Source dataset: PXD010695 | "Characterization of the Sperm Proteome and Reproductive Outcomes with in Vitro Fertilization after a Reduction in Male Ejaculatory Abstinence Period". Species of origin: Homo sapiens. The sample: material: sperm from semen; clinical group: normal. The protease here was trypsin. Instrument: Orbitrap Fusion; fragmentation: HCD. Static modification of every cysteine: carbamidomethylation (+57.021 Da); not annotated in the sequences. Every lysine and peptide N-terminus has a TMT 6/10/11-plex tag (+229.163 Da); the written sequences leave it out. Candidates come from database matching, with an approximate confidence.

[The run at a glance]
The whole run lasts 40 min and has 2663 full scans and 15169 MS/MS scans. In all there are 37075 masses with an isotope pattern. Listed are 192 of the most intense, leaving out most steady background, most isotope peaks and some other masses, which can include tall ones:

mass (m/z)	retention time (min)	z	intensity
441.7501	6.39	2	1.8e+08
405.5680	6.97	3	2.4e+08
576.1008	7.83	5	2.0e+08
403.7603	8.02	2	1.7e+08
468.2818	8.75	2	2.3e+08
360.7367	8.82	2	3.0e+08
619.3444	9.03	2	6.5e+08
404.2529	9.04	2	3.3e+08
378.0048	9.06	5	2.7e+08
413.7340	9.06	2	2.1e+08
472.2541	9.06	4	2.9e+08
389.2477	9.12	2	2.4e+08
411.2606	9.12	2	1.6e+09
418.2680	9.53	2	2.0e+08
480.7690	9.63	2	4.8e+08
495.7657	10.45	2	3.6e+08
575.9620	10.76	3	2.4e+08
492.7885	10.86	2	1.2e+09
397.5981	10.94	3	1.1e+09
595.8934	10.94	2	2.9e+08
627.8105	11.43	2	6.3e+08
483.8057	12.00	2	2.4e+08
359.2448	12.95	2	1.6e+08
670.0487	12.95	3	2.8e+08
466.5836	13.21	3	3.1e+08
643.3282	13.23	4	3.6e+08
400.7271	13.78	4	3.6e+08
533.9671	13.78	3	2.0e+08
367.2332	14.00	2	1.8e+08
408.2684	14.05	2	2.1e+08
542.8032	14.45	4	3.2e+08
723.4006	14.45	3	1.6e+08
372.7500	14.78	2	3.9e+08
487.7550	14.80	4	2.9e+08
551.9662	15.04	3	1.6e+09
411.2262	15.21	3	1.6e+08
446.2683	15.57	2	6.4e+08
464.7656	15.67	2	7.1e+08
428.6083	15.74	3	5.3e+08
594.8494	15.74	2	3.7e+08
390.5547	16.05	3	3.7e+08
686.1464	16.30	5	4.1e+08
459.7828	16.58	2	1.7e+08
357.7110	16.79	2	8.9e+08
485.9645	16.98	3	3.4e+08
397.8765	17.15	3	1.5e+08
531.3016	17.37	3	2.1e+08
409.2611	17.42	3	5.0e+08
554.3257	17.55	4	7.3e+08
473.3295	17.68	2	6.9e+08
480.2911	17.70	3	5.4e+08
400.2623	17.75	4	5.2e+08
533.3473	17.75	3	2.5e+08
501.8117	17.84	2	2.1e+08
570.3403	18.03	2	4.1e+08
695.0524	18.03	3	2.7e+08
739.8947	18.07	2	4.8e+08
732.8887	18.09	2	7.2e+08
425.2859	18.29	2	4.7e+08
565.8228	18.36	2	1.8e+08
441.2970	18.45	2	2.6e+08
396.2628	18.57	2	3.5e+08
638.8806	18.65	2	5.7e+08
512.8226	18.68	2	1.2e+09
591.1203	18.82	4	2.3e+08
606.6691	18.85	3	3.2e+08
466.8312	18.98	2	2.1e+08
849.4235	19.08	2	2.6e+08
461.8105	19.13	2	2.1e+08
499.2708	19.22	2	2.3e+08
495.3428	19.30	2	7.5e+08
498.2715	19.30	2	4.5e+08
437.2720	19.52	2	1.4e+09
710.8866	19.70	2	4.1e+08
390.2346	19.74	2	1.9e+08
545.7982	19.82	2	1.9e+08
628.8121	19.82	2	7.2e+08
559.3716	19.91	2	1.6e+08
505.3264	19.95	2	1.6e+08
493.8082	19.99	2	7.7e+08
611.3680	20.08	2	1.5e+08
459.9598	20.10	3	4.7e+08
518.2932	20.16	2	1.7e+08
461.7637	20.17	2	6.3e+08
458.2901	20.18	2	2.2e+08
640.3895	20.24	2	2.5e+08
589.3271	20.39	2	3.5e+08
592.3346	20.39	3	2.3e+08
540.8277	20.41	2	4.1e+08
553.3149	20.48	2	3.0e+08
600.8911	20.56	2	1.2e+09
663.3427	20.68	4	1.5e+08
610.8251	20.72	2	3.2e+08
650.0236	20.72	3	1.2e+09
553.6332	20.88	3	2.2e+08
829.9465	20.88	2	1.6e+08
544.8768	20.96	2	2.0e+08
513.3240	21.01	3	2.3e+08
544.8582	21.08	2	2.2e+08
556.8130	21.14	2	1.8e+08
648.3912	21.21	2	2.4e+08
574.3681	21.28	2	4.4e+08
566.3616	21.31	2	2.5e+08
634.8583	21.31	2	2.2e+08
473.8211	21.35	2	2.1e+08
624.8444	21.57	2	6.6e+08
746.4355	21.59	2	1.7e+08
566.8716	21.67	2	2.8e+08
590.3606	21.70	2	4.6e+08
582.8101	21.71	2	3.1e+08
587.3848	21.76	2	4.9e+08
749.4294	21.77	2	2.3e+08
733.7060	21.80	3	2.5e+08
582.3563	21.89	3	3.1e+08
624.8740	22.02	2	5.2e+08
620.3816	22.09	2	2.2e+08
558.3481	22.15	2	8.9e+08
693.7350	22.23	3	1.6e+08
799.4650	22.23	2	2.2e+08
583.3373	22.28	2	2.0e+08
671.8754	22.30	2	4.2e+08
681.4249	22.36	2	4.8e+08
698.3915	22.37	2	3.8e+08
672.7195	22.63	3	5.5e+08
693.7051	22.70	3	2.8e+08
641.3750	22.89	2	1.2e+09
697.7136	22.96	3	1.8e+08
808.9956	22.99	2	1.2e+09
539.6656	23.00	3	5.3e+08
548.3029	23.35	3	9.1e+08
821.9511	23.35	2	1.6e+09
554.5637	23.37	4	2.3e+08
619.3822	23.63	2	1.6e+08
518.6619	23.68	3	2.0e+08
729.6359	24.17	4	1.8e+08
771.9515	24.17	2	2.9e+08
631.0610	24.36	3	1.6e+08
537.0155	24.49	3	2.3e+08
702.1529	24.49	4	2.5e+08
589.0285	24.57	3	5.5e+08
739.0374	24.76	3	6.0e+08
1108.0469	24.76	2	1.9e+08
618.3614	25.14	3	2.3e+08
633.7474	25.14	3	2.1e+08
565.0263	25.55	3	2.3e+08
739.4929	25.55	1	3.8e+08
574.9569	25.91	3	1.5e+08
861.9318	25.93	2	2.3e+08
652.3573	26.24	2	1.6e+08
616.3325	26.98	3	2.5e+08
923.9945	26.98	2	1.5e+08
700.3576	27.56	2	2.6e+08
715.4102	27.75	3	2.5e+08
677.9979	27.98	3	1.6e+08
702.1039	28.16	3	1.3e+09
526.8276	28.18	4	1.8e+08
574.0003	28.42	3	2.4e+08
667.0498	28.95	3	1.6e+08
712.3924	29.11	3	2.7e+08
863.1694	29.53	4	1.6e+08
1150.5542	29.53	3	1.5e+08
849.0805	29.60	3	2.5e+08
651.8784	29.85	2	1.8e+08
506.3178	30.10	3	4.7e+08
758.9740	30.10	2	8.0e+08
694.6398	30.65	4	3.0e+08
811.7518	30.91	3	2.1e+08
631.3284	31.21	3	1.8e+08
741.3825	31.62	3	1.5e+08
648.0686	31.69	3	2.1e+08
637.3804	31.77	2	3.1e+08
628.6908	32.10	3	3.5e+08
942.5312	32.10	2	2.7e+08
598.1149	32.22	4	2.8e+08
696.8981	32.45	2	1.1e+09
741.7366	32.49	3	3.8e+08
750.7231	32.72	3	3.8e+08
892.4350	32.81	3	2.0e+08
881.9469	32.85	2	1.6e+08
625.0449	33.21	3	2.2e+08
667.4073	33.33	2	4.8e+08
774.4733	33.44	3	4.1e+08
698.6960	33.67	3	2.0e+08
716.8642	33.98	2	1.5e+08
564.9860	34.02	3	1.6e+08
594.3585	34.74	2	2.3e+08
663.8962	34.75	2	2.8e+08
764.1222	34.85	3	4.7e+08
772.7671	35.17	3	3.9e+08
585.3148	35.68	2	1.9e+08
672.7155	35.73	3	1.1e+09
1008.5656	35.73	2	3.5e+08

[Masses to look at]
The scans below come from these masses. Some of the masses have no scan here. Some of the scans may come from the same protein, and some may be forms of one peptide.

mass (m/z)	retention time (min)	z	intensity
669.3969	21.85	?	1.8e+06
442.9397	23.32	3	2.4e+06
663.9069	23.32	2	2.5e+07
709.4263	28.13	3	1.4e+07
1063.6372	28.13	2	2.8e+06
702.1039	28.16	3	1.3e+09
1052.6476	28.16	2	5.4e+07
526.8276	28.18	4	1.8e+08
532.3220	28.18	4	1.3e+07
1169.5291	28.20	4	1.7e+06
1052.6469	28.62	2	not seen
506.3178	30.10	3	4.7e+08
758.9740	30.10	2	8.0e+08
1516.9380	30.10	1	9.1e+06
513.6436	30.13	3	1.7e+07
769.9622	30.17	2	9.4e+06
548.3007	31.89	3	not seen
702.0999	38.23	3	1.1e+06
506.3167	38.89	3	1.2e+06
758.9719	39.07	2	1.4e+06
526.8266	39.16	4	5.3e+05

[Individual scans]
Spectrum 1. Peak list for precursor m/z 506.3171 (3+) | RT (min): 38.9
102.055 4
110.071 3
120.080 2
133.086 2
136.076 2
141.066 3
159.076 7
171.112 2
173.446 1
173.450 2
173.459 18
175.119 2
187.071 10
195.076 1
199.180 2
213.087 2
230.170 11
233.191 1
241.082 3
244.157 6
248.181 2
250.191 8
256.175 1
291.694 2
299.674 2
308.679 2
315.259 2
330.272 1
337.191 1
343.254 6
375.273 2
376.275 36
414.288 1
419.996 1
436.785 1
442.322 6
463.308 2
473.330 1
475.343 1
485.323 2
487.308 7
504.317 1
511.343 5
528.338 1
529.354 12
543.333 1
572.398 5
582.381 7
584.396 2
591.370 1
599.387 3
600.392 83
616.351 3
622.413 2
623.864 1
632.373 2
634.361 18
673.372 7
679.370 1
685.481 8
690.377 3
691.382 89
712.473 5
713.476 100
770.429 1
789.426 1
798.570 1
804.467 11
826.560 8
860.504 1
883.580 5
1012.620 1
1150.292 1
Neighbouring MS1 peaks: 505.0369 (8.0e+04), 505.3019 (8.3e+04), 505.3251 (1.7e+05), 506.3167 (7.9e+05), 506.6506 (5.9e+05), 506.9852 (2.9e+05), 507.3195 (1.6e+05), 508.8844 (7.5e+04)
Candidate: LVSALIGEEK
Match confidence: almost certain, 99%
What each peak is:
376.275,y1
634.361,y3
691.382,y4
804.467,y5
343.254,b1
442.322,b2
529.354,b3
600.392,b4
713.476,b5
826.560,b6
883.580,b7
1012.620,b8
487.308,y2-H2O
244.157,y2-H2O²⁺
616.351,y3-H2O
308.679,y3-H2O²⁺
673.372,y4-H2O
337.191,y4-H2O²⁺
511.343,b3-H2O
582.381,b4-H2O
315.259,a1
572.398,a4
685.481,a5
798.570,a6
141.066,internal-SA-H2O
159.076,internal-SA
171.112,internal-IG
187.071,internal-GE
102.055,E immonium
230.170,intact tag

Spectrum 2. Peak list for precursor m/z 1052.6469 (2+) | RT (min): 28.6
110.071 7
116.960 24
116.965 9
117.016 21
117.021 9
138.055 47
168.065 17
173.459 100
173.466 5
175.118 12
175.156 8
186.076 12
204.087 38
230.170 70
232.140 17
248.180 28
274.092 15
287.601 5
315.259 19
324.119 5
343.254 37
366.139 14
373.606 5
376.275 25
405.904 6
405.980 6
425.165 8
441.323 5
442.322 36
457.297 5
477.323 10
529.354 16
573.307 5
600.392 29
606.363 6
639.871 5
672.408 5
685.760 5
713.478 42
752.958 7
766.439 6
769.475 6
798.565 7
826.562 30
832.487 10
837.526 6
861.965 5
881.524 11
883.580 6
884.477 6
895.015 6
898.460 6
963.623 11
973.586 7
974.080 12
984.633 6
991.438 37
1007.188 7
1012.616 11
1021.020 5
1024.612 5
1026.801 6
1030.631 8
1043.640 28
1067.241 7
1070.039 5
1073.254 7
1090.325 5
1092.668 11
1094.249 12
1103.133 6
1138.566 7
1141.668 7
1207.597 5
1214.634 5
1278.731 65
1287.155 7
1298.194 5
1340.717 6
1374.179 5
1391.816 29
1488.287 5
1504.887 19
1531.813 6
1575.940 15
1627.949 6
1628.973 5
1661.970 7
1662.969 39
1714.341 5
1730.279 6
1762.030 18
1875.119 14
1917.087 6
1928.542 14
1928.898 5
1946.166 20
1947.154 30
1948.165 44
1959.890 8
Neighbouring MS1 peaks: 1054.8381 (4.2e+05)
Compared with scan 1, this peptide measures about 587.35 Da heavier. The peaks in common include that scan's b2, b3, b4, b5, b6, b7, b8 and y1. Shifted by that mass: scan 1's y4 to 1278.731 (y7 here), y5 to 1391.816 (y8 here).
Candidate: LVSALIGEEKETK
Match confidence: almost certain, 99%
What each peak is:
376.275,y1
477.323,y2
606.363,y3
963.623,y4
1092.668,y5
1278.731,y7
639.871,y7²⁺
1391.816,y8
1504.887,y9
752.958,y9²⁺
1575.940,y10
1662.969,y11
1762.030,y12
881.524,y12²⁺
343.254,b1
442.322,b2
529.354,b3
600.392,b4
713.478,b5
826.562,b6
883.580,b7
1012.616,b8
1141.668,b9
1627.949,b11
315.259,a1
798.565,a6
984.633,a8
1043.640,p-H2O²⁺
230.170,intact tag

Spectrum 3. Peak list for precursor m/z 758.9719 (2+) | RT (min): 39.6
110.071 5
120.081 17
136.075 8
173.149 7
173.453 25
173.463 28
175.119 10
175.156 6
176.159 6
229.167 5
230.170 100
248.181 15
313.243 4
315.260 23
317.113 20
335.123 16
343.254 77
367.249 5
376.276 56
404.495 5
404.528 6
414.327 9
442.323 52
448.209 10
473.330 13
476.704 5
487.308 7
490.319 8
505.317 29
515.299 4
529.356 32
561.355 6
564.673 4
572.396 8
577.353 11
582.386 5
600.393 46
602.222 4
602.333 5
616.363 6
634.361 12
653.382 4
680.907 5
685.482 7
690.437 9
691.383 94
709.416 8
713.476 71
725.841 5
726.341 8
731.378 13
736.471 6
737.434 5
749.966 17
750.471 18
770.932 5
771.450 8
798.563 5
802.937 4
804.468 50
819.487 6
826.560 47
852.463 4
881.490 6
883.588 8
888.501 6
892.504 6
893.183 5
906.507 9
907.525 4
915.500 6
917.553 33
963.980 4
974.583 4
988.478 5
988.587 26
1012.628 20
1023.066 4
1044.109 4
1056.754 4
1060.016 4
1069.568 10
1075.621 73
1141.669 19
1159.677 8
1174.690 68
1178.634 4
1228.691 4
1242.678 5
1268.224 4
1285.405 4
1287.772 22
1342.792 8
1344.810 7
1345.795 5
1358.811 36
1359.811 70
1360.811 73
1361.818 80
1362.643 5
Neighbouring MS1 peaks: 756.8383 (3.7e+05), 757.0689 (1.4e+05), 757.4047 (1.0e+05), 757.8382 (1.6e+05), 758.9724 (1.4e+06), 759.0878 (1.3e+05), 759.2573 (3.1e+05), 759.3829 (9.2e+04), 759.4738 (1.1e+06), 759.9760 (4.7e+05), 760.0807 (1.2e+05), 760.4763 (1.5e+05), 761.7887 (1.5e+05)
The same neutral mass as scan 1, at another charge. The peaks in common include that scan's b5, b6, b7, b8, y1, y3, y4 and y5.
Candidate: LVSALIGEEK
Match confidence: almost certain, 99%
What each peak is:
376.276,y1
505.317,y2
634.361,y3
691.383,y4
804.468,y5
917.553,y6
988.587,y7
1075.621,y8
1174.690,y9
343.254,b1
442.323,b2
529.356,b3
600.393,b4
713.476,b5
826.560,b6
883.588,b7
1012.628,b8
1141.669,b9
487.308,y2-H2O
582.386,b4-H2O
315.260,a1
414.327,a2
572.396,a4
685.482,a5
798.563,a6
749.966,p-H2O²⁺
230.170,intact tag
750.471,p-H2O²⁺ isotope

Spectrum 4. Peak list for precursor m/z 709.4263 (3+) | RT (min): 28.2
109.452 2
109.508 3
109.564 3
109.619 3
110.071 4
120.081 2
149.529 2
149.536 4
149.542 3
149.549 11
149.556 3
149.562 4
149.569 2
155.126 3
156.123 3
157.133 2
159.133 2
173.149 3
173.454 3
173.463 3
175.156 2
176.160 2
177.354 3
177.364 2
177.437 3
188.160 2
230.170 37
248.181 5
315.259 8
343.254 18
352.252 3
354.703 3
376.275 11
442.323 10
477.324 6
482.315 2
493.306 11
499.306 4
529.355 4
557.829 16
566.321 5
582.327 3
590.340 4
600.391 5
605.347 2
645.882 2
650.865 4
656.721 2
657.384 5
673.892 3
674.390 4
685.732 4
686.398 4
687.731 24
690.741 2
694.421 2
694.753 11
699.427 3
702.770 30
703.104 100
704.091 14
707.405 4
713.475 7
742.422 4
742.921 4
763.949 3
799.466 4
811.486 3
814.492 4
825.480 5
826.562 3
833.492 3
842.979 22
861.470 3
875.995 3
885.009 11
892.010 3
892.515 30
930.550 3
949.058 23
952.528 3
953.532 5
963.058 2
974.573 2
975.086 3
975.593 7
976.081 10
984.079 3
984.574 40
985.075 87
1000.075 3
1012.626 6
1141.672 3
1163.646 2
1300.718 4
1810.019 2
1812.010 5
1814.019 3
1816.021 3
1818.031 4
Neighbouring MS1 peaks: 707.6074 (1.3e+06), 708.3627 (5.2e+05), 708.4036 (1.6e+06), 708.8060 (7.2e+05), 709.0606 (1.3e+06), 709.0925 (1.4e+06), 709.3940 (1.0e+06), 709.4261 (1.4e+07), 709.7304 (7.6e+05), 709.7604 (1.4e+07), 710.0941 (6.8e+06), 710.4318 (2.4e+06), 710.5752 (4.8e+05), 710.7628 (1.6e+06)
Relative to scan 2, this peptide measures about 21.98 Da heavier. The peaks in common include that scan's b2, b3, b4, b5, b6, b8, y1 and y2. Shifted by that mass, divided by the ion's charge: scan 2's b9 to 1163.646, y7 to 1300.718, y7²⁺ to 650.865, y9²⁺ to 763.949, y12²⁺ to 892.515.
Candidate: LVSALIGEEKETK plus a sodium ion in place of a proton (+21.982 Da), site not determined
Match confidence: highly likely, 90%
What each peak is:
376.275,y1
477.324,y2
482.315,y4²⁺
557.829,y5²⁺
1300.718,y7
650.865,y7²⁺
707.405,y8²⁺
763.949,y9²⁺
799.466,y10²⁺
842.979,y11²⁺
892.515,y12²⁺
343.254,b1
442.323,b2
529.355,b3
600.391,b4
713.475,b5
826.562,b6
1012.626,b8
1163.646,b9
825.480,b11²⁺
875.995,b12²⁺
315.259,a1
230.170,intact tag

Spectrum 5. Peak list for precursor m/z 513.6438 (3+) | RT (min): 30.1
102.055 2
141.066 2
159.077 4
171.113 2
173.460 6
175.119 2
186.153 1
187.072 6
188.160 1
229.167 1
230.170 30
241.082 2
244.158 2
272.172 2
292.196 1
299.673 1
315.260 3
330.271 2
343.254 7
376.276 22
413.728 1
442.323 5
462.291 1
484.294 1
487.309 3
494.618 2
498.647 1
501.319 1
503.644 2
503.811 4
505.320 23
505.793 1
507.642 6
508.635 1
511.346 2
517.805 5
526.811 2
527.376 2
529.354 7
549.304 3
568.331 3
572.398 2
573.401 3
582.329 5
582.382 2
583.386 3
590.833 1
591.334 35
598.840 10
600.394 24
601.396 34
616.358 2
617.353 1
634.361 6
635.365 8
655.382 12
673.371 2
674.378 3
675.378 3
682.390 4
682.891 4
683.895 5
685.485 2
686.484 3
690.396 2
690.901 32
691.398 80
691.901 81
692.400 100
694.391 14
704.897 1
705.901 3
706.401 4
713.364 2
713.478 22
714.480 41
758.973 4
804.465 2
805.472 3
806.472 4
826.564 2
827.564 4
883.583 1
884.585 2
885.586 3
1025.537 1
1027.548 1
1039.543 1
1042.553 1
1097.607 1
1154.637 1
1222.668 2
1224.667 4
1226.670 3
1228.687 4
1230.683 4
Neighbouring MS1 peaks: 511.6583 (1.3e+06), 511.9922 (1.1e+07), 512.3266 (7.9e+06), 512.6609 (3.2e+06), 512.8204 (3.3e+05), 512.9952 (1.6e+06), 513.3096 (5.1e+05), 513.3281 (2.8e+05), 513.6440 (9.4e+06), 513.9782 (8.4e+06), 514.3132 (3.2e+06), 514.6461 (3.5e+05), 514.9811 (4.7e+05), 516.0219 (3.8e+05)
Compared with scan 1, this peptide measures about 21.98 Da heavier. The peaks in common include that scan's b1, b2, b3, b4, b5, b6, b7 and y1. Moved by the same mass: that scan's y4 to 713.364.
Candidate: LVSALIGEEK + a sodium ion in place of a proton (+21.982 Da) (site open)
Match confidence: highly likely, 90%
What each peak is:
376.276,y1
505.320,y2
713.364,y4
413.728,y5²⁺
505.793,y7²⁺
1097.607,y8
549.304,y8²⁺
598.840,y9²⁺
343.254,b1
442.323,b2
529.354,b3
600.394,b4
713.478,b5
826.564,b6
883.583,b7
487.309,y2-H2O
244.158,y2-H2O²⁺
511.346,b3-H2O
582.382,b4-H2O
315.260,a1
572.398,a4
685.485,a5
507.642,p-H2O³⁺
102.055,E immonium
230.170,intact tag

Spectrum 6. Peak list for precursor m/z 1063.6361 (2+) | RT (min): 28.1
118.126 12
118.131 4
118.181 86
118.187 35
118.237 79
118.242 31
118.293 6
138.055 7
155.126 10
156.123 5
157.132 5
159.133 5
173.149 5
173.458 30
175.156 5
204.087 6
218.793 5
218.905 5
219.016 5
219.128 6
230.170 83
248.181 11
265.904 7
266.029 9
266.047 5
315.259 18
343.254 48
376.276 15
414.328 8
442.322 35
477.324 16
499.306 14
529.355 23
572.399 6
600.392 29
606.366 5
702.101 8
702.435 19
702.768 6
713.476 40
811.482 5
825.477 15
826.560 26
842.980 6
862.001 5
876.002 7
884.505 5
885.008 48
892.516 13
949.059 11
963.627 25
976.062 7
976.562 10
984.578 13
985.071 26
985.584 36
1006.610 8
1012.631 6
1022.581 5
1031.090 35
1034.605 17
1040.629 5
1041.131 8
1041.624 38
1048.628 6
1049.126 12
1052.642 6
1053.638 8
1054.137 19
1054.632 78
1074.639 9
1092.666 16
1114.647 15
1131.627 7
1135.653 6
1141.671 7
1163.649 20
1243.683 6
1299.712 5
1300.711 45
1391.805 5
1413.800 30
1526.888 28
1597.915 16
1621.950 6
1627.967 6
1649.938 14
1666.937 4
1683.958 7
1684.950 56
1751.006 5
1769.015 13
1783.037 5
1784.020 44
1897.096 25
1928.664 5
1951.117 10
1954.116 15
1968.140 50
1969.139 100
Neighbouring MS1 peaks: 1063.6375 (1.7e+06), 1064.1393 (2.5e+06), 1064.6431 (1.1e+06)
The same neutral mass as scan 4, at another charge and at about the same time. A modification may sit on another residue here, which would move the fragments between the two sites. The peaks in common include that scan's b9, b11²⁺, b12²⁺, y1, y2, y7, y11²⁺ and y12²⁺.
Candidate: LVSALIGEEKETK and a sodium ion in place of a proton (+21.982 Da), position not fixed by the fragments
Match confidence: highly likely, 90%
What each peak is:
376.276,y1
477.324,y2
606.366,y3
963.627,y4
1092.666,y5
1243.683,y6
1300.711,y7
1413.800,y8
1526.888,y9
1597.915,y10
1684.950,y11
842.980,y11²⁺
1784.020,y12
892.516,y12²⁺
343.254,b1
442.322,b2
529.355,b3
600.392,b4
713.476,b5
826.560,b6
1034.605,b8
1163.649,b9
1649.938,b11
825.477,b11²⁺
1751.006,b12
876.002,b12²⁺
1666.937,y11-H2O
315.259,a1
414.328,a2
572.399,a4
1006.610,a8
1135.653,a9
1621.950,a11
1054.632,p-H2O²⁺
230.170,intact tag

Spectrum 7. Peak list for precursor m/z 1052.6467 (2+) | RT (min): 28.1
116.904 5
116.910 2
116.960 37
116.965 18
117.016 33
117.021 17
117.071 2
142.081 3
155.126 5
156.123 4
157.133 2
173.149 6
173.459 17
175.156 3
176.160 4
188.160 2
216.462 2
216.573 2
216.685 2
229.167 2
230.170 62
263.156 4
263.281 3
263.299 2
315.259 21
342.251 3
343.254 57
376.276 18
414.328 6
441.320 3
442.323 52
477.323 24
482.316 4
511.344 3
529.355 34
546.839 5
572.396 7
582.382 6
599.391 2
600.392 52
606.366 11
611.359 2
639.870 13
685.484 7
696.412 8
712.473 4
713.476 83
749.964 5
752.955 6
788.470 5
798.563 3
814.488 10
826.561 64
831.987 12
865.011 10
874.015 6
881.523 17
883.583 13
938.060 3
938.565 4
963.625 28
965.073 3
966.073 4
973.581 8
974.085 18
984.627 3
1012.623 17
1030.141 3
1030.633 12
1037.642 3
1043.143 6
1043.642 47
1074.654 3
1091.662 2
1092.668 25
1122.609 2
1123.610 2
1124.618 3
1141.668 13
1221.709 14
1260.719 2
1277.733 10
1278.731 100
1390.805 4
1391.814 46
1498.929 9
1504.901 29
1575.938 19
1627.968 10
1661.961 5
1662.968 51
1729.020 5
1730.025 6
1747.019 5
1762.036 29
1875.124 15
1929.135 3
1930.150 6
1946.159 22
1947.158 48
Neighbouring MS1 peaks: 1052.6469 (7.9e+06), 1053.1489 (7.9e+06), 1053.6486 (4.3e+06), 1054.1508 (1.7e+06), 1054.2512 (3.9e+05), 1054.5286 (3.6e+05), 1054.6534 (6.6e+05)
The same precursor as scan 2. Recurring here: scan 2's y7²⁺, y8, y9, y9²⁺, y10, y11, y12 and y12²⁺.
Candidate: LVSALIGEEKETK
Match confidence: almost certain, 99%
What each peak is:
376.276,y1
477.323,y2
606.366,y3
963.625,y4
1092.668,y5
1221.709,y6
611.359,y6²⁺
1278.731,y7
639.870,y7²⁺
1391.814,y8
696.412,y8²⁺
1504.901,y9
752.955,y9²⁺
1575.938,y10
788.470,y10²⁺
1662.968,y11
831.987,y11²⁺
1762.036,y12
881.523,y12²⁺
343.254,b1
442.323,b2
529.355,b3
600.392,b4
713.476,b5
826.561,b6
883.583,b7
1012.623,b8
1141.668,b9
1498.929,b10
749.964,b10²⁺
1627.968,b11
814.488,b11²⁺
1729.020,b12
865.011,b12²⁺
1074.654,y5-H2O
1260.719,y7-H2O
511.344,b3-H2O
582.382,b4-H2O
315.259,a1
414.328,a2
572.396,a4
685.484,a5
798.563,a6
984.627,a8
1043.642,p-H2O²⁺
230.170,intact tag
1730.025,b12 isotope

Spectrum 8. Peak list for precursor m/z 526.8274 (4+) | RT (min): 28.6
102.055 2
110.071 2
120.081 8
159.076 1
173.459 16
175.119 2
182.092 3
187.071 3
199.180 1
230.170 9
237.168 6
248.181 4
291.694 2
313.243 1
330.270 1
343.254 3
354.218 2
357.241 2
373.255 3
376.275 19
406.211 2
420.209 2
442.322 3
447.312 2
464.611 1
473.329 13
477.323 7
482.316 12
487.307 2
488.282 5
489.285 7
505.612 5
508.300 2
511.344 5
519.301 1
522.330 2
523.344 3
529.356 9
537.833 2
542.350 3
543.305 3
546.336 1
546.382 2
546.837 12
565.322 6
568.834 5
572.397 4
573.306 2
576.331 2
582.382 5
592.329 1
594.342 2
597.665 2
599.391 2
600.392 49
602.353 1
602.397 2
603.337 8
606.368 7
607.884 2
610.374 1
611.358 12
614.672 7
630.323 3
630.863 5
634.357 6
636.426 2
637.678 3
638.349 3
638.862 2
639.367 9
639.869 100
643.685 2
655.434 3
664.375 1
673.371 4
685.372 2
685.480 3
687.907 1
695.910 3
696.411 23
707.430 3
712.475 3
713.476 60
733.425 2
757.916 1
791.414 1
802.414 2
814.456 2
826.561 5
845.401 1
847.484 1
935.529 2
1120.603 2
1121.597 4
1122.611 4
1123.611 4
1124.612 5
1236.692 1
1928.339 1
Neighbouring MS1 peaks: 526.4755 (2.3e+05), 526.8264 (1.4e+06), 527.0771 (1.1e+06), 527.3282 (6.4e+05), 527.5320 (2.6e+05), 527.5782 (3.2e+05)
Same neutral mass as scan 2, at another charge and at about the same time. Shared peaks include scan 2's b3, b4, b5, b6, y1, y2, y3 and y7²⁺.
Candidate: LVSALIGEEKETK
Match confidence: almost certain, 99%
What each peak is:
376.275,y1
477.323,y2
606.368,y3
482.316,y4²⁺
546.837,y5²⁺
611.358,y6²⁺
639.869,y7²⁺
696.411,y8²⁺
464.611,y8³⁺
343.254,b1
442.322,b2
529.356,b3
600.392,b4
713.476,b5
826.561,b6
537.833,y5-H2O²⁺
602.353,y6-H2O²⁺
630.863,y7-H2O²⁺
511.344,b3-H2O
582.382,b4-H2O
572.397,a4
685.480,a5
159.076,internal-SA
187.071,internal-GE
487.307,internal-EK
673.371,internal-GEEK
102.055,E immonium
230.170,intact tag

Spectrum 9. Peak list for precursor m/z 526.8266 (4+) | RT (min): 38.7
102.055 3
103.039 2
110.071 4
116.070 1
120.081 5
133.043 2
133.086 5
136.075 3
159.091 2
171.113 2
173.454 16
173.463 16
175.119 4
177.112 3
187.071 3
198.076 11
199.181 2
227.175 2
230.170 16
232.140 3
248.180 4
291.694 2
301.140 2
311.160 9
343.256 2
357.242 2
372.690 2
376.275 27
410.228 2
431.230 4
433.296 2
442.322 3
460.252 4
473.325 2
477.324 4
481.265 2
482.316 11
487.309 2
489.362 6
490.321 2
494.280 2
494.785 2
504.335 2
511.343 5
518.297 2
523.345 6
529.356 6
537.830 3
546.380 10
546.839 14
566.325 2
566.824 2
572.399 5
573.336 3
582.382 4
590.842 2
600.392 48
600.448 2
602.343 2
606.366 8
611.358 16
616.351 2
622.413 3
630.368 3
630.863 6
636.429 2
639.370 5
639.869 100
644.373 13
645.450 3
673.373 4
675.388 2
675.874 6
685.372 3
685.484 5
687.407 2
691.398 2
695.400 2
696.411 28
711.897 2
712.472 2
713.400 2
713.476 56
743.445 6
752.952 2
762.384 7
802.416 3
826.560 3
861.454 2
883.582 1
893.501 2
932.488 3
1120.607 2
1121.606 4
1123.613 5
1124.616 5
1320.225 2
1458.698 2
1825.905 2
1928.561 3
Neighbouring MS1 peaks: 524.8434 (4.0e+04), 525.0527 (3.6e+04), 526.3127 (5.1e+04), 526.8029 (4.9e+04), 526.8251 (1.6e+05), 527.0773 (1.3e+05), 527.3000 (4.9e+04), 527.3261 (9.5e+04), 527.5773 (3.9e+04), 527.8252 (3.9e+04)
The same neutral mass as scan 7, in a different charge state, but 11 min later. Recurring here: that scan's b7, y1, y2, y3, y6²⁺, y7²⁺, y8²⁺ and y9²⁺.
Candidate: LVSALIGEEKETK
Match confidence: almost certain, 99%
What each peak is:
376.275,y1
477.324,y2
606.366,y3
482.316,y4²⁺
546.839,y5²⁺
611.358,y6²⁺
639.869,y7²⁺
696.411,y8²⁺
752.952,y9²⁺
343.256,b1
442.322,b2
529.356,b3
600.392,b4
713.476,b5
826.560,b6
883.582,b7
537.830,y5-H2O²⁺
630.863,y7-H2O²⁺
687.407,y8-H2O²⁺
511.343,b3-H2O
582.382,b4-H2O
572.399,a4
685.484,a5
171.113,internal-IG
187.071,internal-GE
199.181,internal-LI-CO
227.175,internal-LI
487.309,internal-EK
616.351,internal-EEK
673.373,internal-GEEK
102.055,E immonium
230.170,intact tag

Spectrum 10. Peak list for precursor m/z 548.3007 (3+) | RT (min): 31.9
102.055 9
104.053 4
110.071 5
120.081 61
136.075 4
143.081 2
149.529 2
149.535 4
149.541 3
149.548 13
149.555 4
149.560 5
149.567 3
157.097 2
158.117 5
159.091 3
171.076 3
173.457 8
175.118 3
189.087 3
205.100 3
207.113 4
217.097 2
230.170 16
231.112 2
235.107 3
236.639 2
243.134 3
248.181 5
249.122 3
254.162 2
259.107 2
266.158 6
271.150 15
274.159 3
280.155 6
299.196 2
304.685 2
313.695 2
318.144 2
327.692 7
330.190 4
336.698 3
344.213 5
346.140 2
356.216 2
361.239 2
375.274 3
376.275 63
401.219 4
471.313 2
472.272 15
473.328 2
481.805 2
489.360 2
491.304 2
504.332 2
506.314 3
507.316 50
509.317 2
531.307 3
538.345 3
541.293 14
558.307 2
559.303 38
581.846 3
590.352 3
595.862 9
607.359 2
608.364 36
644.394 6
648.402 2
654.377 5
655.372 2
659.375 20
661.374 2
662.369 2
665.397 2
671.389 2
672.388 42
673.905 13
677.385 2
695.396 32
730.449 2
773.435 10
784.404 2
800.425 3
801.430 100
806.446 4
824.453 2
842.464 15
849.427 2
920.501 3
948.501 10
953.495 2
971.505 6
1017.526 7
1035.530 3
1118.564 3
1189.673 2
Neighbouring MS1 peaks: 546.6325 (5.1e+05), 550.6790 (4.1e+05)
Candidate: NQSLEFSTMK
Match confidence: almost certain, 99%
What each peak is:
376.275,y1
507.316,y2
254.162,y2²⁺
608.364,y3
304.685,y3²⁺
695.396,y4
842.464,y5
971.505,y6
344.213,b1
472.272,b2
559.303,b3
672.388,b4
801.430,b5
948.501,b6
1035.530,b7
590.352,y3-H2O
677.385,y4-H2O
824.453,y5-H2O
953.495,y6-H2O
541.293,b3-H2O
654.377,b4-H2O
784.404,b5-NH3
1017.526,b7-H2O
1118.564,b8-H2O
531.307,a3
644.394,a4
773.435,a5
920.501,a6
171.076,internal-ST-H2O
189.087,internal-ST
207.113,internal-FS-CO
217.097,internal-FS-H2O
235.107,internal-FS
243.134,internal-LE
102.055,E immonium
104.053,M immonium
120.081,F immonium
230.170,intact tag

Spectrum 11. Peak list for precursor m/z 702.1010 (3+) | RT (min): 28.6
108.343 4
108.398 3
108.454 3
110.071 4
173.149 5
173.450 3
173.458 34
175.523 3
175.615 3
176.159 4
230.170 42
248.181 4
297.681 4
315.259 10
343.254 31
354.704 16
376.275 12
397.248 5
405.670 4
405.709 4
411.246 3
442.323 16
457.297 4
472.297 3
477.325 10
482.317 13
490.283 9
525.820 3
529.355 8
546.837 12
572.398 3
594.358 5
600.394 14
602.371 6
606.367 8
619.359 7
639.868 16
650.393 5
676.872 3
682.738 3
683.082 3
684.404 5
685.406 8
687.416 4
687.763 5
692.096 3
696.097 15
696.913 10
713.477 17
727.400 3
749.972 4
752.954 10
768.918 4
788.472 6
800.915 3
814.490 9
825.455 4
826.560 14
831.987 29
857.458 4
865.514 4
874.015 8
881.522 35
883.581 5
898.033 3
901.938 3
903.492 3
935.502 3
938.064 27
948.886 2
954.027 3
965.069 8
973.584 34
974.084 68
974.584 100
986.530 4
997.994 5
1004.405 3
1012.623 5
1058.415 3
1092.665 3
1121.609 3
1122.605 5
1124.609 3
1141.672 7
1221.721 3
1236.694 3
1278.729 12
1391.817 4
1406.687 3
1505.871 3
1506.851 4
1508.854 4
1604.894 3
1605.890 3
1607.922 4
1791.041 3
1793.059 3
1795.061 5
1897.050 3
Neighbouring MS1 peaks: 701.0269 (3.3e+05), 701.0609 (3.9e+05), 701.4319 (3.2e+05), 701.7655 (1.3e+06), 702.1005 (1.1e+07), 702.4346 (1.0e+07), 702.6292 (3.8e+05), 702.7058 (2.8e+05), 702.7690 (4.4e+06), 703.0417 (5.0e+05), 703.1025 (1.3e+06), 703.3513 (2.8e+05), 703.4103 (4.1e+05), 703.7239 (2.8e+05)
Same neutral mass as scan 8, in a different charge state and at about the same time. The peaks in common include scan 8's b5, b6, y1, y2, y3, y4²⁺, y5²⁺ and y7²⁺.
Candidate: LVSALIGEEKETK
Match confidence: almost certain, 99%
What each peak is:
376.275,y1
477.325,y2
606.367,y3
482.317,y4²⁺
1092.665,y5
546.837,y5²⁺
1221.721,y6
1278.729,y7
639.868,y7²⁺
1391.817,y8
752.954,y9²⁺
788.472,y10²⁺
831.987,y11²⁺
881.522,y12²⁺
343.254,b1
442.323,b2
529.355,b3
600.394,b4
713.477,b5
826.560,b6
883.581,b7
1012.623,b8
1141.672,b9
749.972,b10²⁺
814.490,b11²⁺
315.259,a1
572.398,a4
696.097,p-H2O³⁺
230.170,intact tag

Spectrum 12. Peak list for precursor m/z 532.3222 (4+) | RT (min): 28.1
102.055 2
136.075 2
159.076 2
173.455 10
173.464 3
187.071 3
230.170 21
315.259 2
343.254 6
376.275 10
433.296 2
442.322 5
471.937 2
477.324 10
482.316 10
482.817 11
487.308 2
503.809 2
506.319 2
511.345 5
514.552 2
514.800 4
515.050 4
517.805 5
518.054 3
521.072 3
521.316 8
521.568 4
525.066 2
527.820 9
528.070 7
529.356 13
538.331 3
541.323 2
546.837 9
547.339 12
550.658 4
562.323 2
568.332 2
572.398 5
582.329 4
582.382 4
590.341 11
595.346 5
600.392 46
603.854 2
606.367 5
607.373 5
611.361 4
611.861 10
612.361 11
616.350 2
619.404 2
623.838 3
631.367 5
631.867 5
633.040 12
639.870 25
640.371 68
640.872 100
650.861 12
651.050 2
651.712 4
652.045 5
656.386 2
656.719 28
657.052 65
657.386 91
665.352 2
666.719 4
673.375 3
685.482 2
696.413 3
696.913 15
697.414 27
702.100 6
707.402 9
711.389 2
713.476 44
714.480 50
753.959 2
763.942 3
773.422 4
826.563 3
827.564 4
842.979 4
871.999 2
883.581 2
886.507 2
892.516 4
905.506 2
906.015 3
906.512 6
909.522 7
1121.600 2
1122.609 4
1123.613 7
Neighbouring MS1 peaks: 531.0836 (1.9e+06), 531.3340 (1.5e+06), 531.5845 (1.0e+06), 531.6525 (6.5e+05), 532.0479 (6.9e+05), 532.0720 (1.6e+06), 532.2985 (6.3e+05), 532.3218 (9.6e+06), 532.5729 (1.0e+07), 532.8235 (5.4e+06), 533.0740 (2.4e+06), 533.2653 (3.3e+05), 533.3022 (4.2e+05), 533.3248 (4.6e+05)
The same neutral mass as scan 6, at another charge and at about the same time. The peaks in common include scan 6's b4, b5, b6, y1, y2, y3, y11²⁺ and y12²⁺.
Candidate: LVSALIGEEKETK with a sodium ion in place of a proton (+21.982 Da); the site is not settled
Match confidence: highly likely, 90%
What each peak is:
376.275,y1
477.324,y2
606.367,y3
482.316,y4²⁺
546.837,y5²⁺
650.861,y7²⁺
707.402,y8²⁺
471.937,y8³⁺
763.942,y9²⁺
842.979,y11²⁺
562.323,y11³⁺
892.516,y12²⁺
595.346,y12³⁺
343.254,b1
442.322,b2
529.356,b3
600.392,b4
713.476,b5
826.563,b6
883.581,b7
511.345,b3-H2O
582.382,b4-H2O
315.259,a1
572.398,a4
685.482,a5
527.820,p-H2O⁴⁺
528.070,p-NH3⁴⁺
616.350,internal-EKE
102.055,E immonium
230.170,intact tag
482.817,y4²⁺ isotope
547.339,y5²⁺ isotope

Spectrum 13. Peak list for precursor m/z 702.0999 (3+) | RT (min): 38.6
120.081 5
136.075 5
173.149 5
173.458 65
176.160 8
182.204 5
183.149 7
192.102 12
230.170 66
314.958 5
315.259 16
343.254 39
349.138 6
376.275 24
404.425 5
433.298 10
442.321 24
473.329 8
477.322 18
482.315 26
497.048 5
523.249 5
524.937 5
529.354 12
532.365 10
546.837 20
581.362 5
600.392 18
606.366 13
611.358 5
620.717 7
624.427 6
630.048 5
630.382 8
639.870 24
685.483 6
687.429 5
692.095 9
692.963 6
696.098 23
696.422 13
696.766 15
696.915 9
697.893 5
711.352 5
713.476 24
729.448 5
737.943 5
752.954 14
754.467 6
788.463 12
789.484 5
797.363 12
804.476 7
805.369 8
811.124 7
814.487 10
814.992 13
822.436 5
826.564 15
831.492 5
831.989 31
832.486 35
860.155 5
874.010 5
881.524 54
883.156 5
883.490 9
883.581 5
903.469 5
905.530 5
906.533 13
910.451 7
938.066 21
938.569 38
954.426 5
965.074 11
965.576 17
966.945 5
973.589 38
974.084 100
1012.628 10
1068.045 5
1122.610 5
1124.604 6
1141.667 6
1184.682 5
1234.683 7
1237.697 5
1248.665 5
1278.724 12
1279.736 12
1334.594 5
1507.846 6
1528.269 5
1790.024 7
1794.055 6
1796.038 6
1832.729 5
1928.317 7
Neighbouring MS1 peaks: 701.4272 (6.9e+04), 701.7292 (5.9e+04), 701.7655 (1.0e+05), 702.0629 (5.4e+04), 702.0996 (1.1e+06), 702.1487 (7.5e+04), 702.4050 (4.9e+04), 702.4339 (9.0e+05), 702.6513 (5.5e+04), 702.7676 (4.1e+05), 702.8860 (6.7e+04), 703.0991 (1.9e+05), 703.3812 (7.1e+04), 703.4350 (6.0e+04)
The same neutral mass as scan 9, in a different charge state and at about the same time. The peaks in common include that scan's y1, y2, y3, y4²⁺, y5²⁺, y6²⁺, y7²⁺ and y9²⁺.
Candidate: LVSALIGEEKETK
Match confidence: almost certain, 99%
What each peak is:
376.275,y1
477.322,y2
606.366,y3
482.315,y4²⁺
546.837,y5²⁺
611.358,y6²⁺
1278.724,y7
639.870,y7²⁺
752.954,y9²⁺
831.989,y11²⁺
881.524,y12²⁺
343.254,b1
442.321,b2
529.354,b3
600.392,b4
713.476,b5
826.564,b6
883.581,b7
1012.628,b8
1141.667,b9
814.487,b11²⁺
315.259,a1
685.483,a5
696.098,p-H2O³⁺
230.170,intact tag
814.992,b11²⁺ isotope
832.486,y11²⁺ isotope
1279.736,y7 isotope

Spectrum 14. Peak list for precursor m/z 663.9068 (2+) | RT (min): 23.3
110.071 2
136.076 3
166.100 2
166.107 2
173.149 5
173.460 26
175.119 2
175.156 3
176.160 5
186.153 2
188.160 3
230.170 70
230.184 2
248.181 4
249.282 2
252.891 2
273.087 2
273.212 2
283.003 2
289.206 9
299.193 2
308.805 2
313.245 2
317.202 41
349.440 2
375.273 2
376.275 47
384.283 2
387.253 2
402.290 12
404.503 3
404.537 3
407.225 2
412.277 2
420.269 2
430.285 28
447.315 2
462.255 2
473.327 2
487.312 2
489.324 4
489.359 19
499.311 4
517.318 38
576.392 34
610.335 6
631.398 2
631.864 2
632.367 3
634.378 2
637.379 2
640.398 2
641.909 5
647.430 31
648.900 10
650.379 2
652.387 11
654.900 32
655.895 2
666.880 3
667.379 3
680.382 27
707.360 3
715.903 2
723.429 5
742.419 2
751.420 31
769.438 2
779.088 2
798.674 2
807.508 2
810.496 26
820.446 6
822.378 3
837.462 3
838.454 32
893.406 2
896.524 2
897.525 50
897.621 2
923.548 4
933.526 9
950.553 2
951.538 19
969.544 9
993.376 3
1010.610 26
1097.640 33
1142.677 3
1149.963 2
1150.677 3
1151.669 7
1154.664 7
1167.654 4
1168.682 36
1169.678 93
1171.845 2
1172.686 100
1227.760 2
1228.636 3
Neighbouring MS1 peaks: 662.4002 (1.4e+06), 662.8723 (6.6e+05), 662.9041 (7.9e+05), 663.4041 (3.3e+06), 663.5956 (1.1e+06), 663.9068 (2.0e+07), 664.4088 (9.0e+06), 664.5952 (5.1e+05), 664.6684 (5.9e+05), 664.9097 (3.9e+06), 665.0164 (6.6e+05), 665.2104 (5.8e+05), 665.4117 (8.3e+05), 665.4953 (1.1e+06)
Candidate: SLSYASLK
Match confidence: almost certain, 99%
What each peak is:
376.275,y1
489.359,y2
576.392,y3
647.430,y4
810.496,y5
897.525,y6
1010.610,y7
317.202,b1
430.285,b2
517.318,b3
680.382,b4
751.420,b5
838.454,b6
951.538,b7
412.277,b2-H2O
499.311,b3-H2O
820.446,b6-H2O
933.526,b7-H2O
289.206,a1
402.290,a2
489.324,a3
652.387,a4
723.429,a5
654.900,p-H2O²⁺
136.076,Y immonium
230.170,intact tag

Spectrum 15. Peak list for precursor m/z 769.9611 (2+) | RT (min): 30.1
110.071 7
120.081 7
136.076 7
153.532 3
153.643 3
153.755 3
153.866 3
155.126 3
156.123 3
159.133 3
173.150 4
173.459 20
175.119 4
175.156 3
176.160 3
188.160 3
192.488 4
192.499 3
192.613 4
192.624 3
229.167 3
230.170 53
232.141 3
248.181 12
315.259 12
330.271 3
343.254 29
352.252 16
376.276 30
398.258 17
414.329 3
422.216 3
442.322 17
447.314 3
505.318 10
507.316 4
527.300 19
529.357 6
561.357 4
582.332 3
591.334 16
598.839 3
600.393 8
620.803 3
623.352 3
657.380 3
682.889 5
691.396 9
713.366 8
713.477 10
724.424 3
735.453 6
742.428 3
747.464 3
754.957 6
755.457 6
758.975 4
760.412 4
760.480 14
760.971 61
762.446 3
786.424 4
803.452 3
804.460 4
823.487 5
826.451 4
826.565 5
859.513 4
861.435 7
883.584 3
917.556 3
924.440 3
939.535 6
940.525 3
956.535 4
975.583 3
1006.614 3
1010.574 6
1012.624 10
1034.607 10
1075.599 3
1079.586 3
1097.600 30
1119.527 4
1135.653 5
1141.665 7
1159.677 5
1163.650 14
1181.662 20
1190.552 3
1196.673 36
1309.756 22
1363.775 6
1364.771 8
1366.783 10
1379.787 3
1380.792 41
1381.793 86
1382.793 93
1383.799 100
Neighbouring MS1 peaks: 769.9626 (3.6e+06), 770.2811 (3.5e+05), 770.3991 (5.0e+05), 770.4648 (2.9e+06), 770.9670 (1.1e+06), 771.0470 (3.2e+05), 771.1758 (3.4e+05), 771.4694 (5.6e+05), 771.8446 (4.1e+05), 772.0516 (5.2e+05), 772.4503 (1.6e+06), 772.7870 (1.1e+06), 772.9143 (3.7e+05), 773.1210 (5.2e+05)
The same neutral mass as scan 5, in a different charge state and at about the same time. A modification may sit on another residue here, which would move the fragments between the two sites. The peaks in common include scan 5's b4, b5, b6, b7, y1, y4, y8 and y9²⁺.
Candidate: LVSALIGEEK + a sodium ion in place of a proton (+21.982 Da) (site open)
Match confidence: highly likely, 90%
What each peak is:
376.276,y1
527.300,y2
713.366,y4
826.451,y5
939.535,y6
1010.574,y7
1097.600,y8
1196.673,y9
598.839,y9²⁺
343.254,b1
442.322,b2
529.357,b3
600.393,b4
713.477,b5
826.565,b6
883.584,b7
1012.624,b8
1163.650,b9
1079.586,y8-H2O
315.259,a1
414.329,a2
1135.653,a9
230.170,intact tag

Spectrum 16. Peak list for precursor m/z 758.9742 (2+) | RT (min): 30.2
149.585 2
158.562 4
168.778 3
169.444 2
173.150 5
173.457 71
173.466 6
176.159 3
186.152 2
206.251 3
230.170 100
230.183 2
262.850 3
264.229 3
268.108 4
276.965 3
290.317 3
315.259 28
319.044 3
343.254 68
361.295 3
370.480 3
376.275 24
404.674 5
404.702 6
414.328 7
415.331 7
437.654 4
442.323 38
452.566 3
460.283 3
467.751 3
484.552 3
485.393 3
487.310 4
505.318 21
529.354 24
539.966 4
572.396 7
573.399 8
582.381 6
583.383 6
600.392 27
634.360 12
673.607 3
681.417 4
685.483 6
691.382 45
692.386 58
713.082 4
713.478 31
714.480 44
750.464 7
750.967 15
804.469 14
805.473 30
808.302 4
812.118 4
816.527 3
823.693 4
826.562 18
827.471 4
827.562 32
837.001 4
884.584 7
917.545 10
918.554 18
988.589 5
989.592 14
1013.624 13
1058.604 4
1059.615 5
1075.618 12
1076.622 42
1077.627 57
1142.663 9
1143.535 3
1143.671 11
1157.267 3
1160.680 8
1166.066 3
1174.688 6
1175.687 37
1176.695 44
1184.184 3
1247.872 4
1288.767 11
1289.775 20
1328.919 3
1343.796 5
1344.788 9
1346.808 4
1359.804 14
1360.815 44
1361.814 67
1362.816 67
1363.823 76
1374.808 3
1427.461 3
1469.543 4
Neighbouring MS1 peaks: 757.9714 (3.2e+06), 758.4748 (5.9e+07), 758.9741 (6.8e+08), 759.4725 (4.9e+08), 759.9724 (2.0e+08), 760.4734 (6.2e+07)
The same neutral mass as scan 1, in a different charge state, but 9 min earlier. Recurring here: scan 1's b3, b4, b5, b6, y1, y3, y4 and y5.
Candidate: LVSALIGEEK
Match confidence: almost certain, 99%
What each peak is:
376.275,y1
505.318,y2
634.360,y3
691.382,y4
804.469,y5
917.545,y6
988.589,y7
1075.618,y8
1174.688,y9
343.254,b1
442.323,b2
529.354,b3
600.392,b4
713.478,b5
826.562,b6
487.310,y2-H2O
582.381,b4-H2O
315.259,a1
414.328,a2
572.396,a4
685.483,a5
750.464,p-NH3²⁺
230.170,intact tag

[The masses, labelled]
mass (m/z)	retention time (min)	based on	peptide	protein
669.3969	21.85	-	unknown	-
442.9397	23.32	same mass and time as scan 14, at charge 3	SLSYASLK	AKAP4
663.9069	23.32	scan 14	SLSYASLK	AKAP4
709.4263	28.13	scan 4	LVSALIGEEKETK and a sodium ion in place of a proton (+21.982 Da), position not fixed by the fragments	AKAP4
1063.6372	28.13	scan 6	LVSALIGEEKETK with a sodium ion in place of a proton (+21.982 Da); the site is not settled	AKAP4
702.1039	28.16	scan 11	LVSALIGEEKETK	AKAP4
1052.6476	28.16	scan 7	LVSALIGEEKETK	AKAP4
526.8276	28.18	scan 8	LVSALIGEEKETK	AKAP4
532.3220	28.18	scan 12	LVSALIGEEKETK with a sodium ion in place of a proton (+21.982 Da); the site is not settled	AKAP4
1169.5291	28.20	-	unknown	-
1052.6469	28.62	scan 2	LVSALIGEEKETK	AKAP4
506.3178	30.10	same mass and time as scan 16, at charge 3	LVSALIGEEK	AKAP4
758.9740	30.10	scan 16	LVSALIGEEK	AKAP4
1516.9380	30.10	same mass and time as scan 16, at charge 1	LVSALIGEEK	AKAP4
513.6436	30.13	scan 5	LVSALIGEEK with a sodium ion in place of a proton (+21.982 Da); the site is not settled	AKAP4
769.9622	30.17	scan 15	LVSALIGEEK and a sodium ion in place of a proton (+21.982 Da), position not fixed by the fragments	AKAP4
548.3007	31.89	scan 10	NQSLEFSTMK	AKAP4
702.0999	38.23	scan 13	LVSALIGEEKETK	AKAP4
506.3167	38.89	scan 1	LVSALIGEEK	AKAP4
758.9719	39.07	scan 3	LVSALIGEEK	AKAP4
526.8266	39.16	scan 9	LVSALIGEEKETK	AKAP4

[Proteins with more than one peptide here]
- Scans 1, 2, 3, 4, 5, 6, 7, 8, 9, 10, 11, 12, 13, 14, 15 and 16: 4 peptides of A-kinase anchor protein 4 (AKAP4, Q5JQC9). These scans cover residues 430-442, 445-452 and 462-471 of its 854 residues.